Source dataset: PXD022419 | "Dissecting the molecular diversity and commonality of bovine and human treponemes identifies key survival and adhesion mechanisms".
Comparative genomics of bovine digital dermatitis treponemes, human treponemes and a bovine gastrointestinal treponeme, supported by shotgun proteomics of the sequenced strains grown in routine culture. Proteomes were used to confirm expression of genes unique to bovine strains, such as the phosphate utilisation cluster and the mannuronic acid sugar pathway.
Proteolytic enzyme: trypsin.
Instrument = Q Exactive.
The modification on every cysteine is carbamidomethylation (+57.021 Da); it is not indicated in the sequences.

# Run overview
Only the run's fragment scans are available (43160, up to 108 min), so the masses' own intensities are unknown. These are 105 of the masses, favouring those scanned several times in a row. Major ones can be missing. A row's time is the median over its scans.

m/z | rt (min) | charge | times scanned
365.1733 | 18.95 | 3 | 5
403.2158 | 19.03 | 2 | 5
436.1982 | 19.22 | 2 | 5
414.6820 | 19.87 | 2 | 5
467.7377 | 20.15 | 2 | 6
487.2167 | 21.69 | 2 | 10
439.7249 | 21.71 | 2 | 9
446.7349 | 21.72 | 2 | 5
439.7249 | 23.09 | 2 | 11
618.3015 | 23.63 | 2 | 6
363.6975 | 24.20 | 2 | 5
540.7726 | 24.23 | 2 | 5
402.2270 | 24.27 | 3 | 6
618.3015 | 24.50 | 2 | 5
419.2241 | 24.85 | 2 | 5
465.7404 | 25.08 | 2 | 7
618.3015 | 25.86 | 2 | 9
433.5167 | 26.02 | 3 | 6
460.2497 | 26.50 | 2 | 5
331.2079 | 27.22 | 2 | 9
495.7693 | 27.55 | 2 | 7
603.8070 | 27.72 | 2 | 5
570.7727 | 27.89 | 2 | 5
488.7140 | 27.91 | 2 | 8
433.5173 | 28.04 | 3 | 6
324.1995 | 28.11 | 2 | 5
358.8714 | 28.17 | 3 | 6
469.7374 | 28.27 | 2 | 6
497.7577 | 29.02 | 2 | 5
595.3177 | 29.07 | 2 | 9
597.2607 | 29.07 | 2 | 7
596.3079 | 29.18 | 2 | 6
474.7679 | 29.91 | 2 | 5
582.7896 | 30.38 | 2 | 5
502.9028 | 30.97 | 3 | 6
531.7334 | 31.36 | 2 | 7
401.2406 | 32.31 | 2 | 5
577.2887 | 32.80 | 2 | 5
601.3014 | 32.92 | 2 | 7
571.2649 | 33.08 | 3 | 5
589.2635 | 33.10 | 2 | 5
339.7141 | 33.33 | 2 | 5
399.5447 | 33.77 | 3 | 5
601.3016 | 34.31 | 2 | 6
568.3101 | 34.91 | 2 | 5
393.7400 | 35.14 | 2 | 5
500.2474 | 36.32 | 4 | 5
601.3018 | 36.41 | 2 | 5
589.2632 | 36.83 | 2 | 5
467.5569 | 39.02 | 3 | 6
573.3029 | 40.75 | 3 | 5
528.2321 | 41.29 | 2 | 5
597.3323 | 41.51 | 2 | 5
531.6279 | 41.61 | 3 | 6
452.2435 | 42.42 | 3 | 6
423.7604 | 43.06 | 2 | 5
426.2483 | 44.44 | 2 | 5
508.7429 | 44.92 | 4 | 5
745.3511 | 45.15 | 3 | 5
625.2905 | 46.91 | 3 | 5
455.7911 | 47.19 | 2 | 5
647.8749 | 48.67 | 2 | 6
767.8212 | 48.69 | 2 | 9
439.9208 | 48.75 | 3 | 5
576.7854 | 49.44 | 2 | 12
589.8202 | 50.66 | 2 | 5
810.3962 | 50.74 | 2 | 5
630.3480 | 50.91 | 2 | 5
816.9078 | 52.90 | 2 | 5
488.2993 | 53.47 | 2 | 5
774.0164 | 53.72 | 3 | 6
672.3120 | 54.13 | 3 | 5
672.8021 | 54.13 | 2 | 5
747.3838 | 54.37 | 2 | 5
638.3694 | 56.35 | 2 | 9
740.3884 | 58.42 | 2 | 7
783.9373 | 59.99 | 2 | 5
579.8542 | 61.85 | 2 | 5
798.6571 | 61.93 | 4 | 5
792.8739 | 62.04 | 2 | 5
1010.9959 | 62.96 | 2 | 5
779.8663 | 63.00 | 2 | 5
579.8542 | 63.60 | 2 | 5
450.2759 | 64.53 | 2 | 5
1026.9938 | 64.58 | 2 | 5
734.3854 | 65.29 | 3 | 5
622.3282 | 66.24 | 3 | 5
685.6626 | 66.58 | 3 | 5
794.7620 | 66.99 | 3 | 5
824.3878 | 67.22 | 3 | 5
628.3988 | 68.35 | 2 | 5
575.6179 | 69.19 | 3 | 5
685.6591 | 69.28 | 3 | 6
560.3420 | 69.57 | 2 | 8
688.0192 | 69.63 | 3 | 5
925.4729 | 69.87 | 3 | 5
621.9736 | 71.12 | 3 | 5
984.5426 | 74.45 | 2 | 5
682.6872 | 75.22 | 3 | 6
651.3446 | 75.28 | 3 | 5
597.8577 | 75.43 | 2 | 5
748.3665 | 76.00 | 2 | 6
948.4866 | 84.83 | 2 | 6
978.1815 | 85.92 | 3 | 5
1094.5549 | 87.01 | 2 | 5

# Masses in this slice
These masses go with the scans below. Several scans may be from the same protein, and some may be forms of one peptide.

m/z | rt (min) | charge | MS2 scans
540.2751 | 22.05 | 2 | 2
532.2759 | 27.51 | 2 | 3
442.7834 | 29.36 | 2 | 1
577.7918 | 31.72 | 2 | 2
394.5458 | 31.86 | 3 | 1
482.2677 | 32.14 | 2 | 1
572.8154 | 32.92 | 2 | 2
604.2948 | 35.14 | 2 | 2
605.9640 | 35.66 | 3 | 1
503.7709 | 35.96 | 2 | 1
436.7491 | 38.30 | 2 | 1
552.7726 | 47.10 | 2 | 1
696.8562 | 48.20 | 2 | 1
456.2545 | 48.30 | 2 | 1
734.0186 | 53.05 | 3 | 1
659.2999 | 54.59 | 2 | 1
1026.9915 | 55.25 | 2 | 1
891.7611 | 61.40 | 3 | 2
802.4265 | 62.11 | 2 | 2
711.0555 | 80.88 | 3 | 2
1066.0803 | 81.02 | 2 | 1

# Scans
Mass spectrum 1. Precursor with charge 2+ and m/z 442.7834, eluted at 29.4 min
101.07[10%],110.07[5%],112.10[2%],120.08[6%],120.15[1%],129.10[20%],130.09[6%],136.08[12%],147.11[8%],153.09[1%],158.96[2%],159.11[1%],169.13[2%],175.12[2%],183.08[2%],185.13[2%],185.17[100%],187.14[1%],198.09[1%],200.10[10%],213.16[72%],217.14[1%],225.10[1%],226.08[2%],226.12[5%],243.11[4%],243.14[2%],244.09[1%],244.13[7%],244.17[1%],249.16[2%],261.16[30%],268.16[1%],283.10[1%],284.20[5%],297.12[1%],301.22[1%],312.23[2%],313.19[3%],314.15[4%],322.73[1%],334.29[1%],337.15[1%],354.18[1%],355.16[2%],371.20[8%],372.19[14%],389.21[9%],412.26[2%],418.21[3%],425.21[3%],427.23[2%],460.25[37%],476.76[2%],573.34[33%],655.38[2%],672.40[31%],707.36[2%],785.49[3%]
Assignments: [(147.11, "y1 +K"), (261.16, "y2 +N"), (389.21, "y3 +Q"), (460.25, "y4 +A"), (573.34, "y5 +L"), (672.40, "y6 +V"), (785.49, "y7 +L"), (213.16, "b2 +VL"), (312.23, "b3 +V"), (129.10, "y1-H2O"), (130.09, "y1-NH3"), (243.14, "y2-H2O"), (244.13, "y2-NH3"), (371.20, "y3-H2O"), (372.19, "y3-NH3"), (655.38, "y6-NH3"), (185.17, "a2"), (185.13, "LA internal"), (200.10, "AQ internal"), (243.11, "QN internal"), (284.20, "VLA internal"), (313.19, "LAQ internal"), (314.15, "AQN internal"), (412.26, "VLAQ internal"), (427.23, "LAQN internal"), (101.07, "imm Q")]
Potential peptides:
1. VLVLAQNK (confidence 0.99)
Source protein: Ion-translocating oxidoreductase complex subunit B (rnfB, S5ZVM8, Treponema pedis)

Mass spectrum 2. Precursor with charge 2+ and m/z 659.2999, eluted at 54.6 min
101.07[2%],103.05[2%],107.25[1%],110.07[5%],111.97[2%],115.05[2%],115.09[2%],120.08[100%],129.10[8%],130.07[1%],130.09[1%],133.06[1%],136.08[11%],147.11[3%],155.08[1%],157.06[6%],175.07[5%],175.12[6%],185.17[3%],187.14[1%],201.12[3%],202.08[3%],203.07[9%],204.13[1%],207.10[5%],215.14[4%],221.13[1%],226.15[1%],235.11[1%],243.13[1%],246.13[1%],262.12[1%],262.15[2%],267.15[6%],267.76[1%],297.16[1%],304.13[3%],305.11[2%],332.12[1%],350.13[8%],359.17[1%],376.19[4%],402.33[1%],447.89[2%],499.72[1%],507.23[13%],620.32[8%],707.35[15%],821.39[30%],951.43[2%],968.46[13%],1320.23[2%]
Assignments: [(175.12, "y1 +R"), (262.15, "y2 +S"), (376.19, "y3 +N"), (507.23, "y4 +M"), (620.32, "y5 +I"), (707.35, "y6 +S"), (821.39, "y7 +N"), (968.46, "y8 +F"), (203.07, "b2 +SD"), (350.13, "b3 +F"), (359.17, "y3-NH3"), (951.43, "y8-NH3"), (332.12, "b3-H2O"), (175.07, "a2"), (201.12, "SI internal"), (202.08, "NS internal"), (262.12, "FN internal"), (120.08, "imm F")]
Potential peptides:
1. SDFFNSIMNSR (confidence 0.99)
Source protein: ABC-type multidrug/protein/lipid transportsystem, ATPase component (mdlB12, S6A8W2, Treponema pedis)

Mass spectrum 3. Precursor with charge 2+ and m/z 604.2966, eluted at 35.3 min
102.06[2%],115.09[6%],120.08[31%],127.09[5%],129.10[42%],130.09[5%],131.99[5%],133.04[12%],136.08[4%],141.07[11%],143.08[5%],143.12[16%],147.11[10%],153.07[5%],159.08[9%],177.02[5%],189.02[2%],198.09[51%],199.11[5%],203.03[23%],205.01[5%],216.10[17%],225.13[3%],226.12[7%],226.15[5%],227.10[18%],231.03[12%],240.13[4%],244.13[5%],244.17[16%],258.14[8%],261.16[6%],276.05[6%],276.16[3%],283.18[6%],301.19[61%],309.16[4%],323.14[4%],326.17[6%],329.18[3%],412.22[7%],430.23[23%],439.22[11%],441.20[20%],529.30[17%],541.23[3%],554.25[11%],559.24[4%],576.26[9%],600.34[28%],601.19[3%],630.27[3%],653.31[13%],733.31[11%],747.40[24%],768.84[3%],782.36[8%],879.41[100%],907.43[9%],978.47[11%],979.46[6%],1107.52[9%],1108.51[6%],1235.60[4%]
Assignments: [(147.11, "y1 +K"), (276.16, "y2 +E"), (439.22, "y3 +Y"), (554.25, "y4 +D"), (653.31, "y5 +V"), (782.36, "y6 +E"), (879.41, "y7 +P"), (159.08, "b2 +AS"), (216.10, "b3 +G"), (329.18, "b4 +L"), (129.10, "y1-H2O"), (130.09, "y1-NH3"), (258.14, "y2-H2O"), (141.07, "b2-H2O"), (198.09, "b3-H2O"), (301.19, "a4"), (326.17, "PEV internal"), (441.20, "PEVD internal"), (102.06, "imm E"), (136.08, "imm Y")]
Potential peptides:
1. ASGLPEVDYEK (confidence 0.99)
Source protein: Ion-translocating oxidoreductase complex subunit B (rnfB, S5ZVM8, Treponema pedis)

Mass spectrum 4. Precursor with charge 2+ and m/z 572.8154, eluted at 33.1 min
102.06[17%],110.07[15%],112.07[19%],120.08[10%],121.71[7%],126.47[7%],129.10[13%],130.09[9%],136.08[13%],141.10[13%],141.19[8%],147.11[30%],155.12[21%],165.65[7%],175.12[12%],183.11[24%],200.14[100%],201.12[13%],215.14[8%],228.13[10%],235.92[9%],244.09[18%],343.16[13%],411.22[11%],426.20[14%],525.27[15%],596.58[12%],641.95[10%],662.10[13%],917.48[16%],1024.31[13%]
Assignments: nothing assigned
Potential peptides: unidentified

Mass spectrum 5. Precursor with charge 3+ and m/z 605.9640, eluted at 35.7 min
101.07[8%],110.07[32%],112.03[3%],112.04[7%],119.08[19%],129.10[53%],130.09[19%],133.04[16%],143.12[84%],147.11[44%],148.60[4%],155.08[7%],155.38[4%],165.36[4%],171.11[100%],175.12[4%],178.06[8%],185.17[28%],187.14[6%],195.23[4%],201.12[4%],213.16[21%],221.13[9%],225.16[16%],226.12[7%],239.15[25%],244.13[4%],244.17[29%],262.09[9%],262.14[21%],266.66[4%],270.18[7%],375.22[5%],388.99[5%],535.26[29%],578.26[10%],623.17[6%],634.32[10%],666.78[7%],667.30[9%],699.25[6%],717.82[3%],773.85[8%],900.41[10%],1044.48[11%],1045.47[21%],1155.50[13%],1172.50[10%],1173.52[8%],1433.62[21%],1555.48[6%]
Assignments: [(147.11, "y1 +K"), (262.14, "y2 +D"), (375.22, "y3 +L"), (535.26, "y4 +C"), (634.32, "y5 +V"), (1044.48, "y9"), (666.78, "y11 2+ +CQ"), (1433.62, "y12 +T"), (773.85, "y13 2+ +L"), (171.11, "b2 +VA"), (270.18, "b3 +V"), (129.10, "y1-H2O"), (130.09, "y1-NH3"), (244.13, "y2-H2O"), (1155.50, "y10-NH3"), (578.26, "y10-NH3 2+"), (143.12, "a2"), (185.17, "VL-CO internal"), (213.16, "VL internal"), (262.09, "TC internal"), (101.07, "imm Q"), (110.07, "imm H"), (133.04, "imm C(cam)")]
Potential peptides:
1. VAVLTCQGSHEVCLDK (confidence 0.99)
Source protein: Ion-translocating oxidoreductase complex subunit B (rnfB, S5ZVM8, Treponema pedis)

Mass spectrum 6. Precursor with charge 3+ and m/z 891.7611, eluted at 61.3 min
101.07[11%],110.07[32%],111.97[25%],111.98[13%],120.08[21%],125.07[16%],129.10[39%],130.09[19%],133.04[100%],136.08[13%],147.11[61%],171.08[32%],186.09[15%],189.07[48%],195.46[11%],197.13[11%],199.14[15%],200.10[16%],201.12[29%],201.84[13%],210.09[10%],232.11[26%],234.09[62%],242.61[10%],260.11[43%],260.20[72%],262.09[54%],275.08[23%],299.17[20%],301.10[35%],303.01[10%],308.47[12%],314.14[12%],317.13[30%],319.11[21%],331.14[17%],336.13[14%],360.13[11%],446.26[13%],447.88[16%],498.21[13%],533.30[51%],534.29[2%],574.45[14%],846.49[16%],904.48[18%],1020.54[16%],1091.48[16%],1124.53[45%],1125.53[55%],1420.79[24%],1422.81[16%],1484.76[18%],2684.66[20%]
Assignments: [(147.11, "y1 +K"), (260.20, "y2 +L"), (446.26, "y4 +AD"), (533.30, "y5 +S"), (846.49, "y8 +SLI"), (262.09, "b2 +CT"), (319.11, "b3 +G"), (129.10, "y1-H2O"), (130.09, "y1-NH3"), (301.10, "b3-H2O"), (133.04, "a1"), (234.09, "a2"), (200.10, "AQ internal"), (201.12, "LS internal"), (232.11, "VC-CO internal"), (260.11, "VC internal"), (275.08, "GCG internal"), (299.17, "VAQ internal"), (317.13, "CGV internal"), (360.13, "AQC internal"), (101.07, "imm Q"), (110.07, "imm H")]
Potential peptides:
1. CTGCGVCVAQCPQHVLSLISADLK (confidence 0.90)
Source protein: Ion-translocating oxidoreductase complex subunit B (rnfB, S5ZVM8, Treponema pedis)

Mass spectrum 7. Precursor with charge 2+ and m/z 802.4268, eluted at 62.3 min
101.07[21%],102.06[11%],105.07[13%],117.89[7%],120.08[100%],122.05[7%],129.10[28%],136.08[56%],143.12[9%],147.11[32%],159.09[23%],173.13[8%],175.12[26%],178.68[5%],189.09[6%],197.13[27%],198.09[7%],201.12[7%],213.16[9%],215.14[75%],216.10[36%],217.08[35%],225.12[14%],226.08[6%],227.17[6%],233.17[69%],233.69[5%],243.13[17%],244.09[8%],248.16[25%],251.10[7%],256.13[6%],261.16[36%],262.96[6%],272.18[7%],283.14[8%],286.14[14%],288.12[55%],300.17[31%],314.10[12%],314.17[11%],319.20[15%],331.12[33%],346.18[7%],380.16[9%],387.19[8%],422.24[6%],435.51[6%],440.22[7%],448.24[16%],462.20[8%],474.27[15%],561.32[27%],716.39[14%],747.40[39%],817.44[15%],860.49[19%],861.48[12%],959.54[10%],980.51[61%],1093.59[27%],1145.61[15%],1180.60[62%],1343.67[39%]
Assignments: [(175.12, "y1 +R"), (474.27, "y4 +AVE"), (716.39, "y6 +LE"), (817.44, "y7 +T"), (980.51, "y8 +Y"), (1093.59, "y9 +L"), (1343.67, "y11 +YS"), (261.16, "b2 +IF"), (233.17, "a2"), (314.17, "LEA internal"), (102.06, "imm E"), (120.08, "imm F"), (136.08, "imm Y")]
Potential peptides:
1. IFYSLYTLEAVER (confidence 0.95)
Source protein: ABC-type multidrug/protein/lipid transportsystem, ATPase component (mdlB12, S6A8W2, Treponema pedis)

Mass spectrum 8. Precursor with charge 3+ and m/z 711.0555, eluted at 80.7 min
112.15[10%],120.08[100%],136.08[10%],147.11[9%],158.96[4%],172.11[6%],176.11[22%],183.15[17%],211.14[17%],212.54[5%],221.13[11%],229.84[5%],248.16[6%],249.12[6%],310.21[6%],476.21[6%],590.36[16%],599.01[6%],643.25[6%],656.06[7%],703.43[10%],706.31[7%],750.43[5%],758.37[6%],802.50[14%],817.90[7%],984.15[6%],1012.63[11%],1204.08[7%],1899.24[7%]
Assignments: [(147.11, "y1 +K"), (248.16, "y2 +T"), (590.36, "y6"), (703.43, "y7 +I"), (802.50, "y8 +V"), (1012.63, "y10 +PL"), (249.12, "b2 +FT"), (706.31, "b7-H2O"), (221.13, "a2"), (183.15, "PL-CO internal"), (211.14, "PL internal"), (310.21, "PLV internal"), (476.21, "PGYSA internal"), (120.08, "imm F"), (136.08, "imm Y")]
Potential peptides:
1. FTPGYSAFTFPLVISALATK (confidence 0.90)
Source protein: C4-dicarboxylate transporter/malic acid transport protein (TPE_0927, S5ZZ19, Treponema pedis)

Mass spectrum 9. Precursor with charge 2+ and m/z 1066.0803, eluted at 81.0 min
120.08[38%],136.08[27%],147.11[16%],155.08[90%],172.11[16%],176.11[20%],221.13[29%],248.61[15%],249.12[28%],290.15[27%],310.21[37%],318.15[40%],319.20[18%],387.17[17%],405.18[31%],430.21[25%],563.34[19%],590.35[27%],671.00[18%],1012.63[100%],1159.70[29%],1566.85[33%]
Same neutral mass as scan 8, in a different charge state and at about the same time. Shared peaks include that scan's b2, y1, y6 and y10.
Assignments: [(147.11, "y1 +K"), (319.20, "y3 +AT"), (590.35, "y6 +SAL"), (1012.63, "y10"), (1159.70, "y11 +F"), (249.12, "b2 +FT"), (221.13, "a2"), (155.08, "PG internal"), (310.21, "PLV internal"), (318.15, "PGY internal"), (405.18, "PGYS internal"), (120.08, "imm F"), (136.08, "imm Y")]
Potential peptides:
1. FTPGYSAFTFPLVISALATK (confidence 0.90)
Source protein: C4-dicarboxylate transporter/malic acid transport protein (TPE_0927, S5ZZ19, Treponema pedis)

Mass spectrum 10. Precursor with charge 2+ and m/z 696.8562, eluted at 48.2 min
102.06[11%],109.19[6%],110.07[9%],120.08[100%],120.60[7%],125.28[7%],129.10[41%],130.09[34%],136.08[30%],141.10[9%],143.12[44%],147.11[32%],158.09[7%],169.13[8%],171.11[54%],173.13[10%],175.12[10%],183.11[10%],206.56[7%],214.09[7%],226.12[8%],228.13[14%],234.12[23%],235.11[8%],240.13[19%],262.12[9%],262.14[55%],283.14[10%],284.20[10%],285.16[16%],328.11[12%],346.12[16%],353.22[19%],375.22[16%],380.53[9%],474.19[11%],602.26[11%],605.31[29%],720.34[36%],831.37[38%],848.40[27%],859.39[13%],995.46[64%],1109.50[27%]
Assignments: [(147.11, "y1 +K"), (262.14, "y2 +D"), (375.22, "y3 +I"), (605.31, "y5 +TE"), (720.34, "y6 +D"), (848.40, "y7 +Q"), (995.46, "y8 +F"), (1109.50, "y9 +N"), (171.11, "b2 +LG"), (284.20, "b3 +L"), (129.10, "y1-H2O"), (130.09, "y1-NH3"), (831.37, "y7-NH3"), (143.12, "a2"), (228.13, "LN internal"), (234.12, "NF-CO internal"), (262.12, "NF internal"), (285.16, "GLN internal"), (328.11, "DTE-H2O internal"), (346.12, "DTE internal"), (102.06, "imm E"), (120.08, "imm F")]
Potential peptides:
1. LGLNFQDTEIDK (confidence 0.99)
Source protein: ABC-type multidrug/protein/lipid transportsystem, ATPase component (mdlB12, S6A8W2, Treponema pedis)

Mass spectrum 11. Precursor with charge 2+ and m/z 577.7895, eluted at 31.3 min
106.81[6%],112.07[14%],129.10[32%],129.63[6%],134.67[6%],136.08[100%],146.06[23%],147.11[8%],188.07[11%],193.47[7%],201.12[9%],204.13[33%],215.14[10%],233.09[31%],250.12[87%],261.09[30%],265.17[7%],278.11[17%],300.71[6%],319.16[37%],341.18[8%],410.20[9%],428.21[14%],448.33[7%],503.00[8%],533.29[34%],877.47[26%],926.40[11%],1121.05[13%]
Assignments: [(147.11, "y1 +K"), (204.13, "y2 +G"), (319.16, "y3 +D"), (533.29, "y5 +TI"), (877.47, "y9"), (278.11, "b2 +NY"), (129.10, "y1-H2O"), (261.09, "b2-NH3"), (250.12, "a2"), (201.12, "SI internal"), (215.14, "IT internal"), (136.08, "imm Y")]
Potential peptides:
1. NYSGSITIDGK (confidence 0.99)
Source protein: ABC-type multidrug/protein/lipid transportsystem, ATPase component (mdlB12, S6A8W2, Treponema pedis)

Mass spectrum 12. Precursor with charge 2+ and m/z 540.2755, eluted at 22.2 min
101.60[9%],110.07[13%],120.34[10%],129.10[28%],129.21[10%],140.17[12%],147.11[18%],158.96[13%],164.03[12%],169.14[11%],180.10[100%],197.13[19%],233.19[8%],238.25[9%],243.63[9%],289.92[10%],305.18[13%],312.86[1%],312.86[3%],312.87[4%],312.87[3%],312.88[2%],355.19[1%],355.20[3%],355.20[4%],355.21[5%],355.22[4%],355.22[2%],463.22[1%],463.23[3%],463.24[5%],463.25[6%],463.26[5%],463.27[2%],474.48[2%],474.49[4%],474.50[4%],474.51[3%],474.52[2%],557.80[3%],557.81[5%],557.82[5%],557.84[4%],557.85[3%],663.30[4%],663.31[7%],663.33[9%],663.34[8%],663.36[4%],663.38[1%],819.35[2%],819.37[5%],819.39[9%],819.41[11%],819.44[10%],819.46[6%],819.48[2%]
Assignments: [(147.11, "y1 +K"), (305.18, "y3 +SA"), (463.25, "y5 +SA"), (663.33, "y7 +EA"), (129.10, "y1-H2O"), (197.13, "b2-CH4SO")]
Potential peptides:
1. IM(ox)GVEASASAK (confidence 0.90)
Source protein: Ion-translocating oxidoreductase complex subunit B (rnfB, S5ZVM8, Treponema pedis)

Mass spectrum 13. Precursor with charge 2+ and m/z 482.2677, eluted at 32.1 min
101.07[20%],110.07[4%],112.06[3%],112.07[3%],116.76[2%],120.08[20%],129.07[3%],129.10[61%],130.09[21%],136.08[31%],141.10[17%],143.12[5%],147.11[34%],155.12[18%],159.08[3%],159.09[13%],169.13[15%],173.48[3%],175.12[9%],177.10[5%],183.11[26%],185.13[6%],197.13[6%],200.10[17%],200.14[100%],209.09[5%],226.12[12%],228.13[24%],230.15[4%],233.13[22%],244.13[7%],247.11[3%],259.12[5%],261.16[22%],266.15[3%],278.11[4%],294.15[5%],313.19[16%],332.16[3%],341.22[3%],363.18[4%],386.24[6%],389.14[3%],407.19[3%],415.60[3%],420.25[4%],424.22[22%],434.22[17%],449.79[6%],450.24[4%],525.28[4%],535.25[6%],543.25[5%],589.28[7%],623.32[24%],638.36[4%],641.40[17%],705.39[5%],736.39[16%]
Assignments: [(147.11, "y1 +K"), (261.16, "y2 +N"), (424.22, "y3 +Y"), (623.32, "y5 +AQ"), (228.13, "b2 +NL"), (341.22, "b3 +L"), (129.10, "y1-H2O"), (130.09, "y1-NH3"), (244.13, "y2-NH3"), (407.19, "y3-NH3"), (535.25, "y4-NH3"), (200.14, "a2"), (185.13, "LA internal"), (200.10, "AQ internal"), (278.11, "YN internal"), (313.19, "LAQ internal"), (101.07, "imm Q"), (136.08, "imm Y")]
Potential peptides:
1. NLLAQYNK (confidence 0.98)
Source protein: ABC-type multidrug/protein/lipid transportsystem, ATPase component (mdlB12, S6A8W2, Treponema pedis)

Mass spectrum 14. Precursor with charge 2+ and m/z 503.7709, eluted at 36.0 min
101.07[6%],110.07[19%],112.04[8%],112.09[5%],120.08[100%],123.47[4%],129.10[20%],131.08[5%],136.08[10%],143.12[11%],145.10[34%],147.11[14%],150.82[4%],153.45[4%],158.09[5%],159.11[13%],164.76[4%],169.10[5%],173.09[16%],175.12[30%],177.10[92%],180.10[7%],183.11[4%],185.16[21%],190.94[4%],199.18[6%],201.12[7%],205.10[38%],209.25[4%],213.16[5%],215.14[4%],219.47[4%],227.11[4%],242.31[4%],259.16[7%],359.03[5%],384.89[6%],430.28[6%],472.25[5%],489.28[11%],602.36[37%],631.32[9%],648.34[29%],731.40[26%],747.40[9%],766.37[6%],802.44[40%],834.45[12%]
Assignments: [(175.12, "y1 +R"), (489.28, "y4 +NTV"), (602.36, "y5 +L"), (731.40, "y6 +E"), (802.44, "y7 +A"), (205.10, "b2 +GF"), (158.09, "y1-NH3"), (472.25, "y4-NH3"), (177.10, "a2"), (183.11, "TV-H2O internal"), (201.12, "TV internal"), (112.09, "imm R-NH3"), (120.08, "imm F")]
Potential peptides:
1. GFAELNTVR (confidence 0.99)
Source protein: ABC-type multidrug/protein/lipid transportsystem, ATPase component (mdlB12, S6A8W2, Treponema pedis)

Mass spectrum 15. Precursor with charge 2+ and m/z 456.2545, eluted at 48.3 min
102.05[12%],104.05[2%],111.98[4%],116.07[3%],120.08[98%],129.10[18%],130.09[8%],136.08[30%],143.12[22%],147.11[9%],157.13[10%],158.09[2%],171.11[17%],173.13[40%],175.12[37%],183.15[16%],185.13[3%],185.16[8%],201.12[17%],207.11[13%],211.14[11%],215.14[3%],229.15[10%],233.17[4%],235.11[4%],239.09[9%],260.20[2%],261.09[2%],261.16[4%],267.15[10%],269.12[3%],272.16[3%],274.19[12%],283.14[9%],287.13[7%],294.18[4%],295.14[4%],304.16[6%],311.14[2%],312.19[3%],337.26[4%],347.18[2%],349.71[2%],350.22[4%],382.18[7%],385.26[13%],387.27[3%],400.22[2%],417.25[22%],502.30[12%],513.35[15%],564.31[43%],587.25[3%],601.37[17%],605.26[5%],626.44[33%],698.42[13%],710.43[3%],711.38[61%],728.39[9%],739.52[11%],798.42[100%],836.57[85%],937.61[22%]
Assignments: [(175.12, "y1 +R"), (304.16, "y2 +E"), (417.25, "y3 +I"), (564.31, "y4 +F"), (711.38, "y5 +F"), (798.42, "y6 +S"), (201.12, "b2 +IS"), (158.09, "y1-NH3"), (287.13, "y2-NH3"), (400.22, "y3-NH3"), (173.13, "a2"), (207.11, "SF-CO internal"), (233.17, "FI-CO internal"), (235.11, "SF internal"), (261.16, "FI internal"), (267.15, "FF-CO internal"), (295.14, "FF internal"), (382.18, "SFF internal"), (102.05, "imm E"), (120.08, "imm F")]
Potential peptides:
1. ISFFIER (confidence 0.99)
Source protein: ABC-type multidrug/protein/lipid transportsystem, ATPase component (mdlB12, S6A8W2, Treponema pedis)
Likely also present: KSMEELGITPIIKPIR/4 at m/z 457.02, with b3 347.18, y3 385.26, y4 513.35, b5 605.26, y5 626.44, y6 739.52, y7 836.57, y8 937.61

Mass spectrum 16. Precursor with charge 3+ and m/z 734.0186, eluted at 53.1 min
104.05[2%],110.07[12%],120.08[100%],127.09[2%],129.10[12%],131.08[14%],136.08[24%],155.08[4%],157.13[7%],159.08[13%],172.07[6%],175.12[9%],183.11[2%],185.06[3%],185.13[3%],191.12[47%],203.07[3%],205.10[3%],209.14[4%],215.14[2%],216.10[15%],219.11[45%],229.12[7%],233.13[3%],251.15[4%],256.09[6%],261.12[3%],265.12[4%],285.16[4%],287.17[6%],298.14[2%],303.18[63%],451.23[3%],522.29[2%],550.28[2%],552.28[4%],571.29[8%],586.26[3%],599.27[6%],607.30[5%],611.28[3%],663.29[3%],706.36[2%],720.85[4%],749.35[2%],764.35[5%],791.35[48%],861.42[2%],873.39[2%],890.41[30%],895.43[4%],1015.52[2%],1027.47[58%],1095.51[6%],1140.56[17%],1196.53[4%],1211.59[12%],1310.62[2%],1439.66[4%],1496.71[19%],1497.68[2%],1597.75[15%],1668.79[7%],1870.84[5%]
Assignments: [(611.28, "y4"), (861.42, "y6 +HL"), (1196.53, "y9 +YGD"), (159.08, "b2 +SA"), (216.10, "b3 +G"), (1027.47, "b18 2+"), (129.10, "y1-H2O"), (706.36, "y5-H2O"), (131.08, "a2"), (285.16, "NGI internal"), (110.07, "imm H"), (136.08, "imm Y")]
Potential peptides:
1. SAGVYENGIIYGDHLYWDK (confidence 0.90)
Source protein: DUF5673 domain-containing protein (TPE_2033, S5ZPF5, Treponema pedis)
Likely also present: FALDSATGPMALHVGANMDQR/3 at m/z 734.69, with y1 175.12, b2 219.11, y2 303.18, y5 663.29, y7 791.35, y8 890.41, y10 1140.56, y11 1211.59, y14 1496.71, y15 1597.75, y16 1668.79, y18 1870.84

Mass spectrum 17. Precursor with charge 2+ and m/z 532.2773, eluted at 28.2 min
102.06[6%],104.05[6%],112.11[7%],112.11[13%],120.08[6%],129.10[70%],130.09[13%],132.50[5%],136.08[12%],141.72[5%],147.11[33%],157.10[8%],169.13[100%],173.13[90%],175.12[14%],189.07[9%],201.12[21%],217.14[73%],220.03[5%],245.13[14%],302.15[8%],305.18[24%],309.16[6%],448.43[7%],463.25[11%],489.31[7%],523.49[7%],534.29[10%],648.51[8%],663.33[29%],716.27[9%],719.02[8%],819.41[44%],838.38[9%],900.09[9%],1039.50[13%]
Against scan 12, the neutral mass is about 16.00 Da lighter. The peaks in common include scan 12's y1, y3, y5 and y7.
Assignments: [(147.11, "y1 +K"), (305.18, "y3 +SA"), (463.25, "y5 +SA"), (534.29, "y6 +A"), (663.33, "y7 +E"), (819.41, "y9 +GV"), (245.13, "b2 +IM"), (302.15, "b3 +G"), (129.10, "y1-H2O"), (130.09, "y1-NH3"), (201.12, "y2-NH3"), (217.14, "a2"), (102.06, "imm E"), (104.05, "imm M")]
Potential peptides:
1. IMGVEASASAK (confidence 0.99)
Source protein: Ion-translocating oxidoreductase complex subunit B (rnfB, S5ZVM8, Treponema pedis)

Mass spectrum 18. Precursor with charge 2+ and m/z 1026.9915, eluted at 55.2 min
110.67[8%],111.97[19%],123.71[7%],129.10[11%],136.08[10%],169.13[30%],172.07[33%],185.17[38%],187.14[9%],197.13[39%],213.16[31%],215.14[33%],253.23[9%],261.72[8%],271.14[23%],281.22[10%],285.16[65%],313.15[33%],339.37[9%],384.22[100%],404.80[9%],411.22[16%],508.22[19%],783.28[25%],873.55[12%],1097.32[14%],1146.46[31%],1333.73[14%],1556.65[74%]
Assignments: [(508.22, "y4"), (783.28, "y6 +CD"), (1146.46, "y9 +YSL"), (213.16, "b2 +VI"), (384.22, "b4 +NG"), (129.10, "y1-H2O"), (185.17, "a2"), (169.13, "PV-CO internal"), (172.07, "NG internal"), (197.13, "PV internal"), (285.16, "ING internal"), (136.08, "imm Y")]
Potential peptides:
1. VINGIPVVDYSLCDSCNK (confidence 0.90)
Source protein: Ion-translocating oxidoreductase complex subunit B (rnfB, S5ZVM8, Treponema pedis)

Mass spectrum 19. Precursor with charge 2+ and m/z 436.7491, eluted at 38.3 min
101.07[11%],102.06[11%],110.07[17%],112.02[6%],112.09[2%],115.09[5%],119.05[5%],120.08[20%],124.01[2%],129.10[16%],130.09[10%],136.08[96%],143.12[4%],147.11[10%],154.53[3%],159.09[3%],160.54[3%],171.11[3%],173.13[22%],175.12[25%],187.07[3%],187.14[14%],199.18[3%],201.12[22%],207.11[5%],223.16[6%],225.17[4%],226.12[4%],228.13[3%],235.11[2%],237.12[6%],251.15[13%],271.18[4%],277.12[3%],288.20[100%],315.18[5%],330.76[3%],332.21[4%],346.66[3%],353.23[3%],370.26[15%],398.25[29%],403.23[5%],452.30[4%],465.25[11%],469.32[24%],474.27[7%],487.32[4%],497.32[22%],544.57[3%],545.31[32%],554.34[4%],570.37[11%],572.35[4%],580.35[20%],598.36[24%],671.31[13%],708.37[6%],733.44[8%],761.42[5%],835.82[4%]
Assignments: nothing assigned
Potential peptides: none found

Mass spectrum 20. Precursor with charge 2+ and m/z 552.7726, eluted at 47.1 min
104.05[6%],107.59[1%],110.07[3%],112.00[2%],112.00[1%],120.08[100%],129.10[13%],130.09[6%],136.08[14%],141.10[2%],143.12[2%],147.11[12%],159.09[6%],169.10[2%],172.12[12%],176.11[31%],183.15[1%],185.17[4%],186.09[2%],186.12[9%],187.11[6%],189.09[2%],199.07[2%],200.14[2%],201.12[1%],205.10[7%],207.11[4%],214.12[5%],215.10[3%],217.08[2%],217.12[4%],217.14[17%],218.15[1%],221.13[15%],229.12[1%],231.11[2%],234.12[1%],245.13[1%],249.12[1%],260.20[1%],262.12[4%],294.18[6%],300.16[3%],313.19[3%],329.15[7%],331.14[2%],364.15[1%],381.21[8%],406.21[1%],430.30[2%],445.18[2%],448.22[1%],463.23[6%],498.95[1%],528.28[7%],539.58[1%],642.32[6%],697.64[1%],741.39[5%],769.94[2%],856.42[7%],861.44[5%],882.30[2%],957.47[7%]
Assignments: [(147.11, "y1 +K"), (294.18, "y2 +F"), (381.21, "y3 +S"), (528.28, "y4 +F"), (642.32, "y5 +N"), (741.39, "y6 +V"), (856.42, "y7 +D"), (957.47, "y8 +T"), (249.12, "b2 +FT"), (364.15, "b3 +D"), (129.10, "y1-H2O"), (130.09, "y1-NH3"), (231.11, "b2-H2O"), (221.13, "a2"), (186.12, "VN-CO internal"), (187.11, "DV-CO internal"), (189.09, "TD-CO internal"), (199.07, "TD-H2O internal"), (214.12, "VN internal"), (215.10, "DV internal"), (217.08, "TD internal"), (234.12, "NF-CO internal"), (262.12, "NF internal"), (329.15, "DVN internal"), (120.08, "imm F")]
Potential peptides:
1. FTDVNFSFK (confidence 0.99)
Source protein: ABC-type multidrug/protein/lipid transportsystem, ATPase component (mdlB12, S6A8W2, Treponema pedis)

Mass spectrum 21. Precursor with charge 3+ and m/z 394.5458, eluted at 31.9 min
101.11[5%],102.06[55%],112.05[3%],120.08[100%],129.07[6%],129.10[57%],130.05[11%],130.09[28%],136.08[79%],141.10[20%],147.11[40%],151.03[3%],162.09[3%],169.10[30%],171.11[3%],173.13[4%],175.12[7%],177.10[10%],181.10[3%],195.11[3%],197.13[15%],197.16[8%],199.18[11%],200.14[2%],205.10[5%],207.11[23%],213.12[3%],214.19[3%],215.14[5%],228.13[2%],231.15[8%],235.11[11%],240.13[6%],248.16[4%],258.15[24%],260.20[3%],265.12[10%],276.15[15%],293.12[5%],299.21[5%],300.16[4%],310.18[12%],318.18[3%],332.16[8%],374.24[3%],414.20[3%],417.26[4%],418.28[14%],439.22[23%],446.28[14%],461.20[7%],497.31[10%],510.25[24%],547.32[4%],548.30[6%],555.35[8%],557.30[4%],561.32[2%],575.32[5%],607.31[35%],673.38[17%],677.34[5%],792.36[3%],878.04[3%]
Assignments: [(147.11, "y1 +K"), (276.15, "y2 +E"), (439.22, "y3 +Y"), (510.25, "y4 +A"), (607.31, "y5 +P"), (299.21, "b3 +KLG"), (446.28, "b4 +F"), (575.32, "b5 +E"), (129.10, "y1-H2O"), (130.09, "y1-NH3"), (258.15, "y2-H2O"), (141.10, "b3-H2O 2+"), (557.30, "b5-H2O"), (101.11, "a1"), (214.19, "a2"), (418.28, "a4"), (547.32, "a5"), (169.10, "PA internal"), (171.11, "LG internal"), (177.10, "GF-CO internal"), (205.10, "GF internal"), (207.11, "AY-CO internal"), (235.11, "AY internal"), (265.12, "YE-CO internal"), (293.12, "YE internal"), (318.18, "LGF internal"), (332.16, "PAY internal"), (461.20, "EPAY internal"), (102.06, "imm E"), (120.08, "imm F"), (136.08, "imm Y")]
Potential peptides:
1. KLGFEPAYEK (confidence 0.50)
2. KIGFEPAYEK (confidence 0.50)
Source protein: Probable endolytic peptidoglycan transglycosylase RlpA (rlpA, A0A0B7H2L3, Treponema phagedenis)

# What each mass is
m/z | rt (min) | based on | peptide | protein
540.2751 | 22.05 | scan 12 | IM(ox)GVEASASAK | rnfB
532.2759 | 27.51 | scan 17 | IMGVEASASAK | rnfB
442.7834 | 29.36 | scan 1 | VLVLAQNK | rnfB
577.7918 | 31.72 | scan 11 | NYSGSITIDGK | mdlB12
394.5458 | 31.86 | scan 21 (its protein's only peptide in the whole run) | KLGFEPAYEK (I or L uncertain) | rlpA (rests on one peptide)
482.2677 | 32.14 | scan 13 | NLLAQYNK | mdlB12
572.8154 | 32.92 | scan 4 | unassigned | -
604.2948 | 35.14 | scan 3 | ASGLPEVDYEK | rnfB
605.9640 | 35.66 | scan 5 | VAVLTCQGSHEVCLDK | rnfB
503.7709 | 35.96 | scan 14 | GFAELNTVR | mdlB12
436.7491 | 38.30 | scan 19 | unassigned | -
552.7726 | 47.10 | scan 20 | FTDVNFSFK | mdlB12
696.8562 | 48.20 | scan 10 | LGLNFQDTEIDK | mdlB12
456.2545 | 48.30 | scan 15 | ISFFIER | mdlB12
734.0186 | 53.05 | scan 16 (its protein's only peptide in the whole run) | SAGVYENGIIYGDHLYWDK | DUF5673 domain-containing protein (S5ZPF5) (rests on one peptide)
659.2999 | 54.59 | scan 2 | SDFFNSIMNSR | mdlB12
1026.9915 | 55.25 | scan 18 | VINGIPVVDYSLCDSCNK | rnfB
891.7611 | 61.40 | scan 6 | CTGCGVCVAQCPQHVLSLISADLK | rnfB
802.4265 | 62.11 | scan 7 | IFYSLYTLEAVER | mdlB12
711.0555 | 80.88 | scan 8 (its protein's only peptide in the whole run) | FTPGYSAFTFPLVISALATK | C4-dicarboxylate transporter/malic acid transport protein (S5ZZ19) (rests on one peptide)
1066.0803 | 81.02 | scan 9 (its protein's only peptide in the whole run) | FTPGYSAFTFPLVISALATK | C4-dicarboxylate transporter/malic acid transport protein (S5ZZ19) (rests on one peptide)

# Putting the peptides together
- Scans 1, 3, 5, 6, 12, 17 and 18: 6 peptides of Ion-translocating oxidoreductase complex subunit B (rnfB, S5ZVM8, Treponema pedis). These scans cover residues 90-116, 162-196, 237-254 and 263-270 of its 285 residues.
- Scans 2, 7, 10, 11, 13, 14, 15 and 20: 8 peptides of ABC-type multidrug/protein/lipid transportsystem, ATPase component (mdlB12, S6A8W2, Treponema pedis). These scans cover residues 86-103, 288-296, 328-336, 388-398, 432-443, 532-539 and 563-575 of its 577 residues.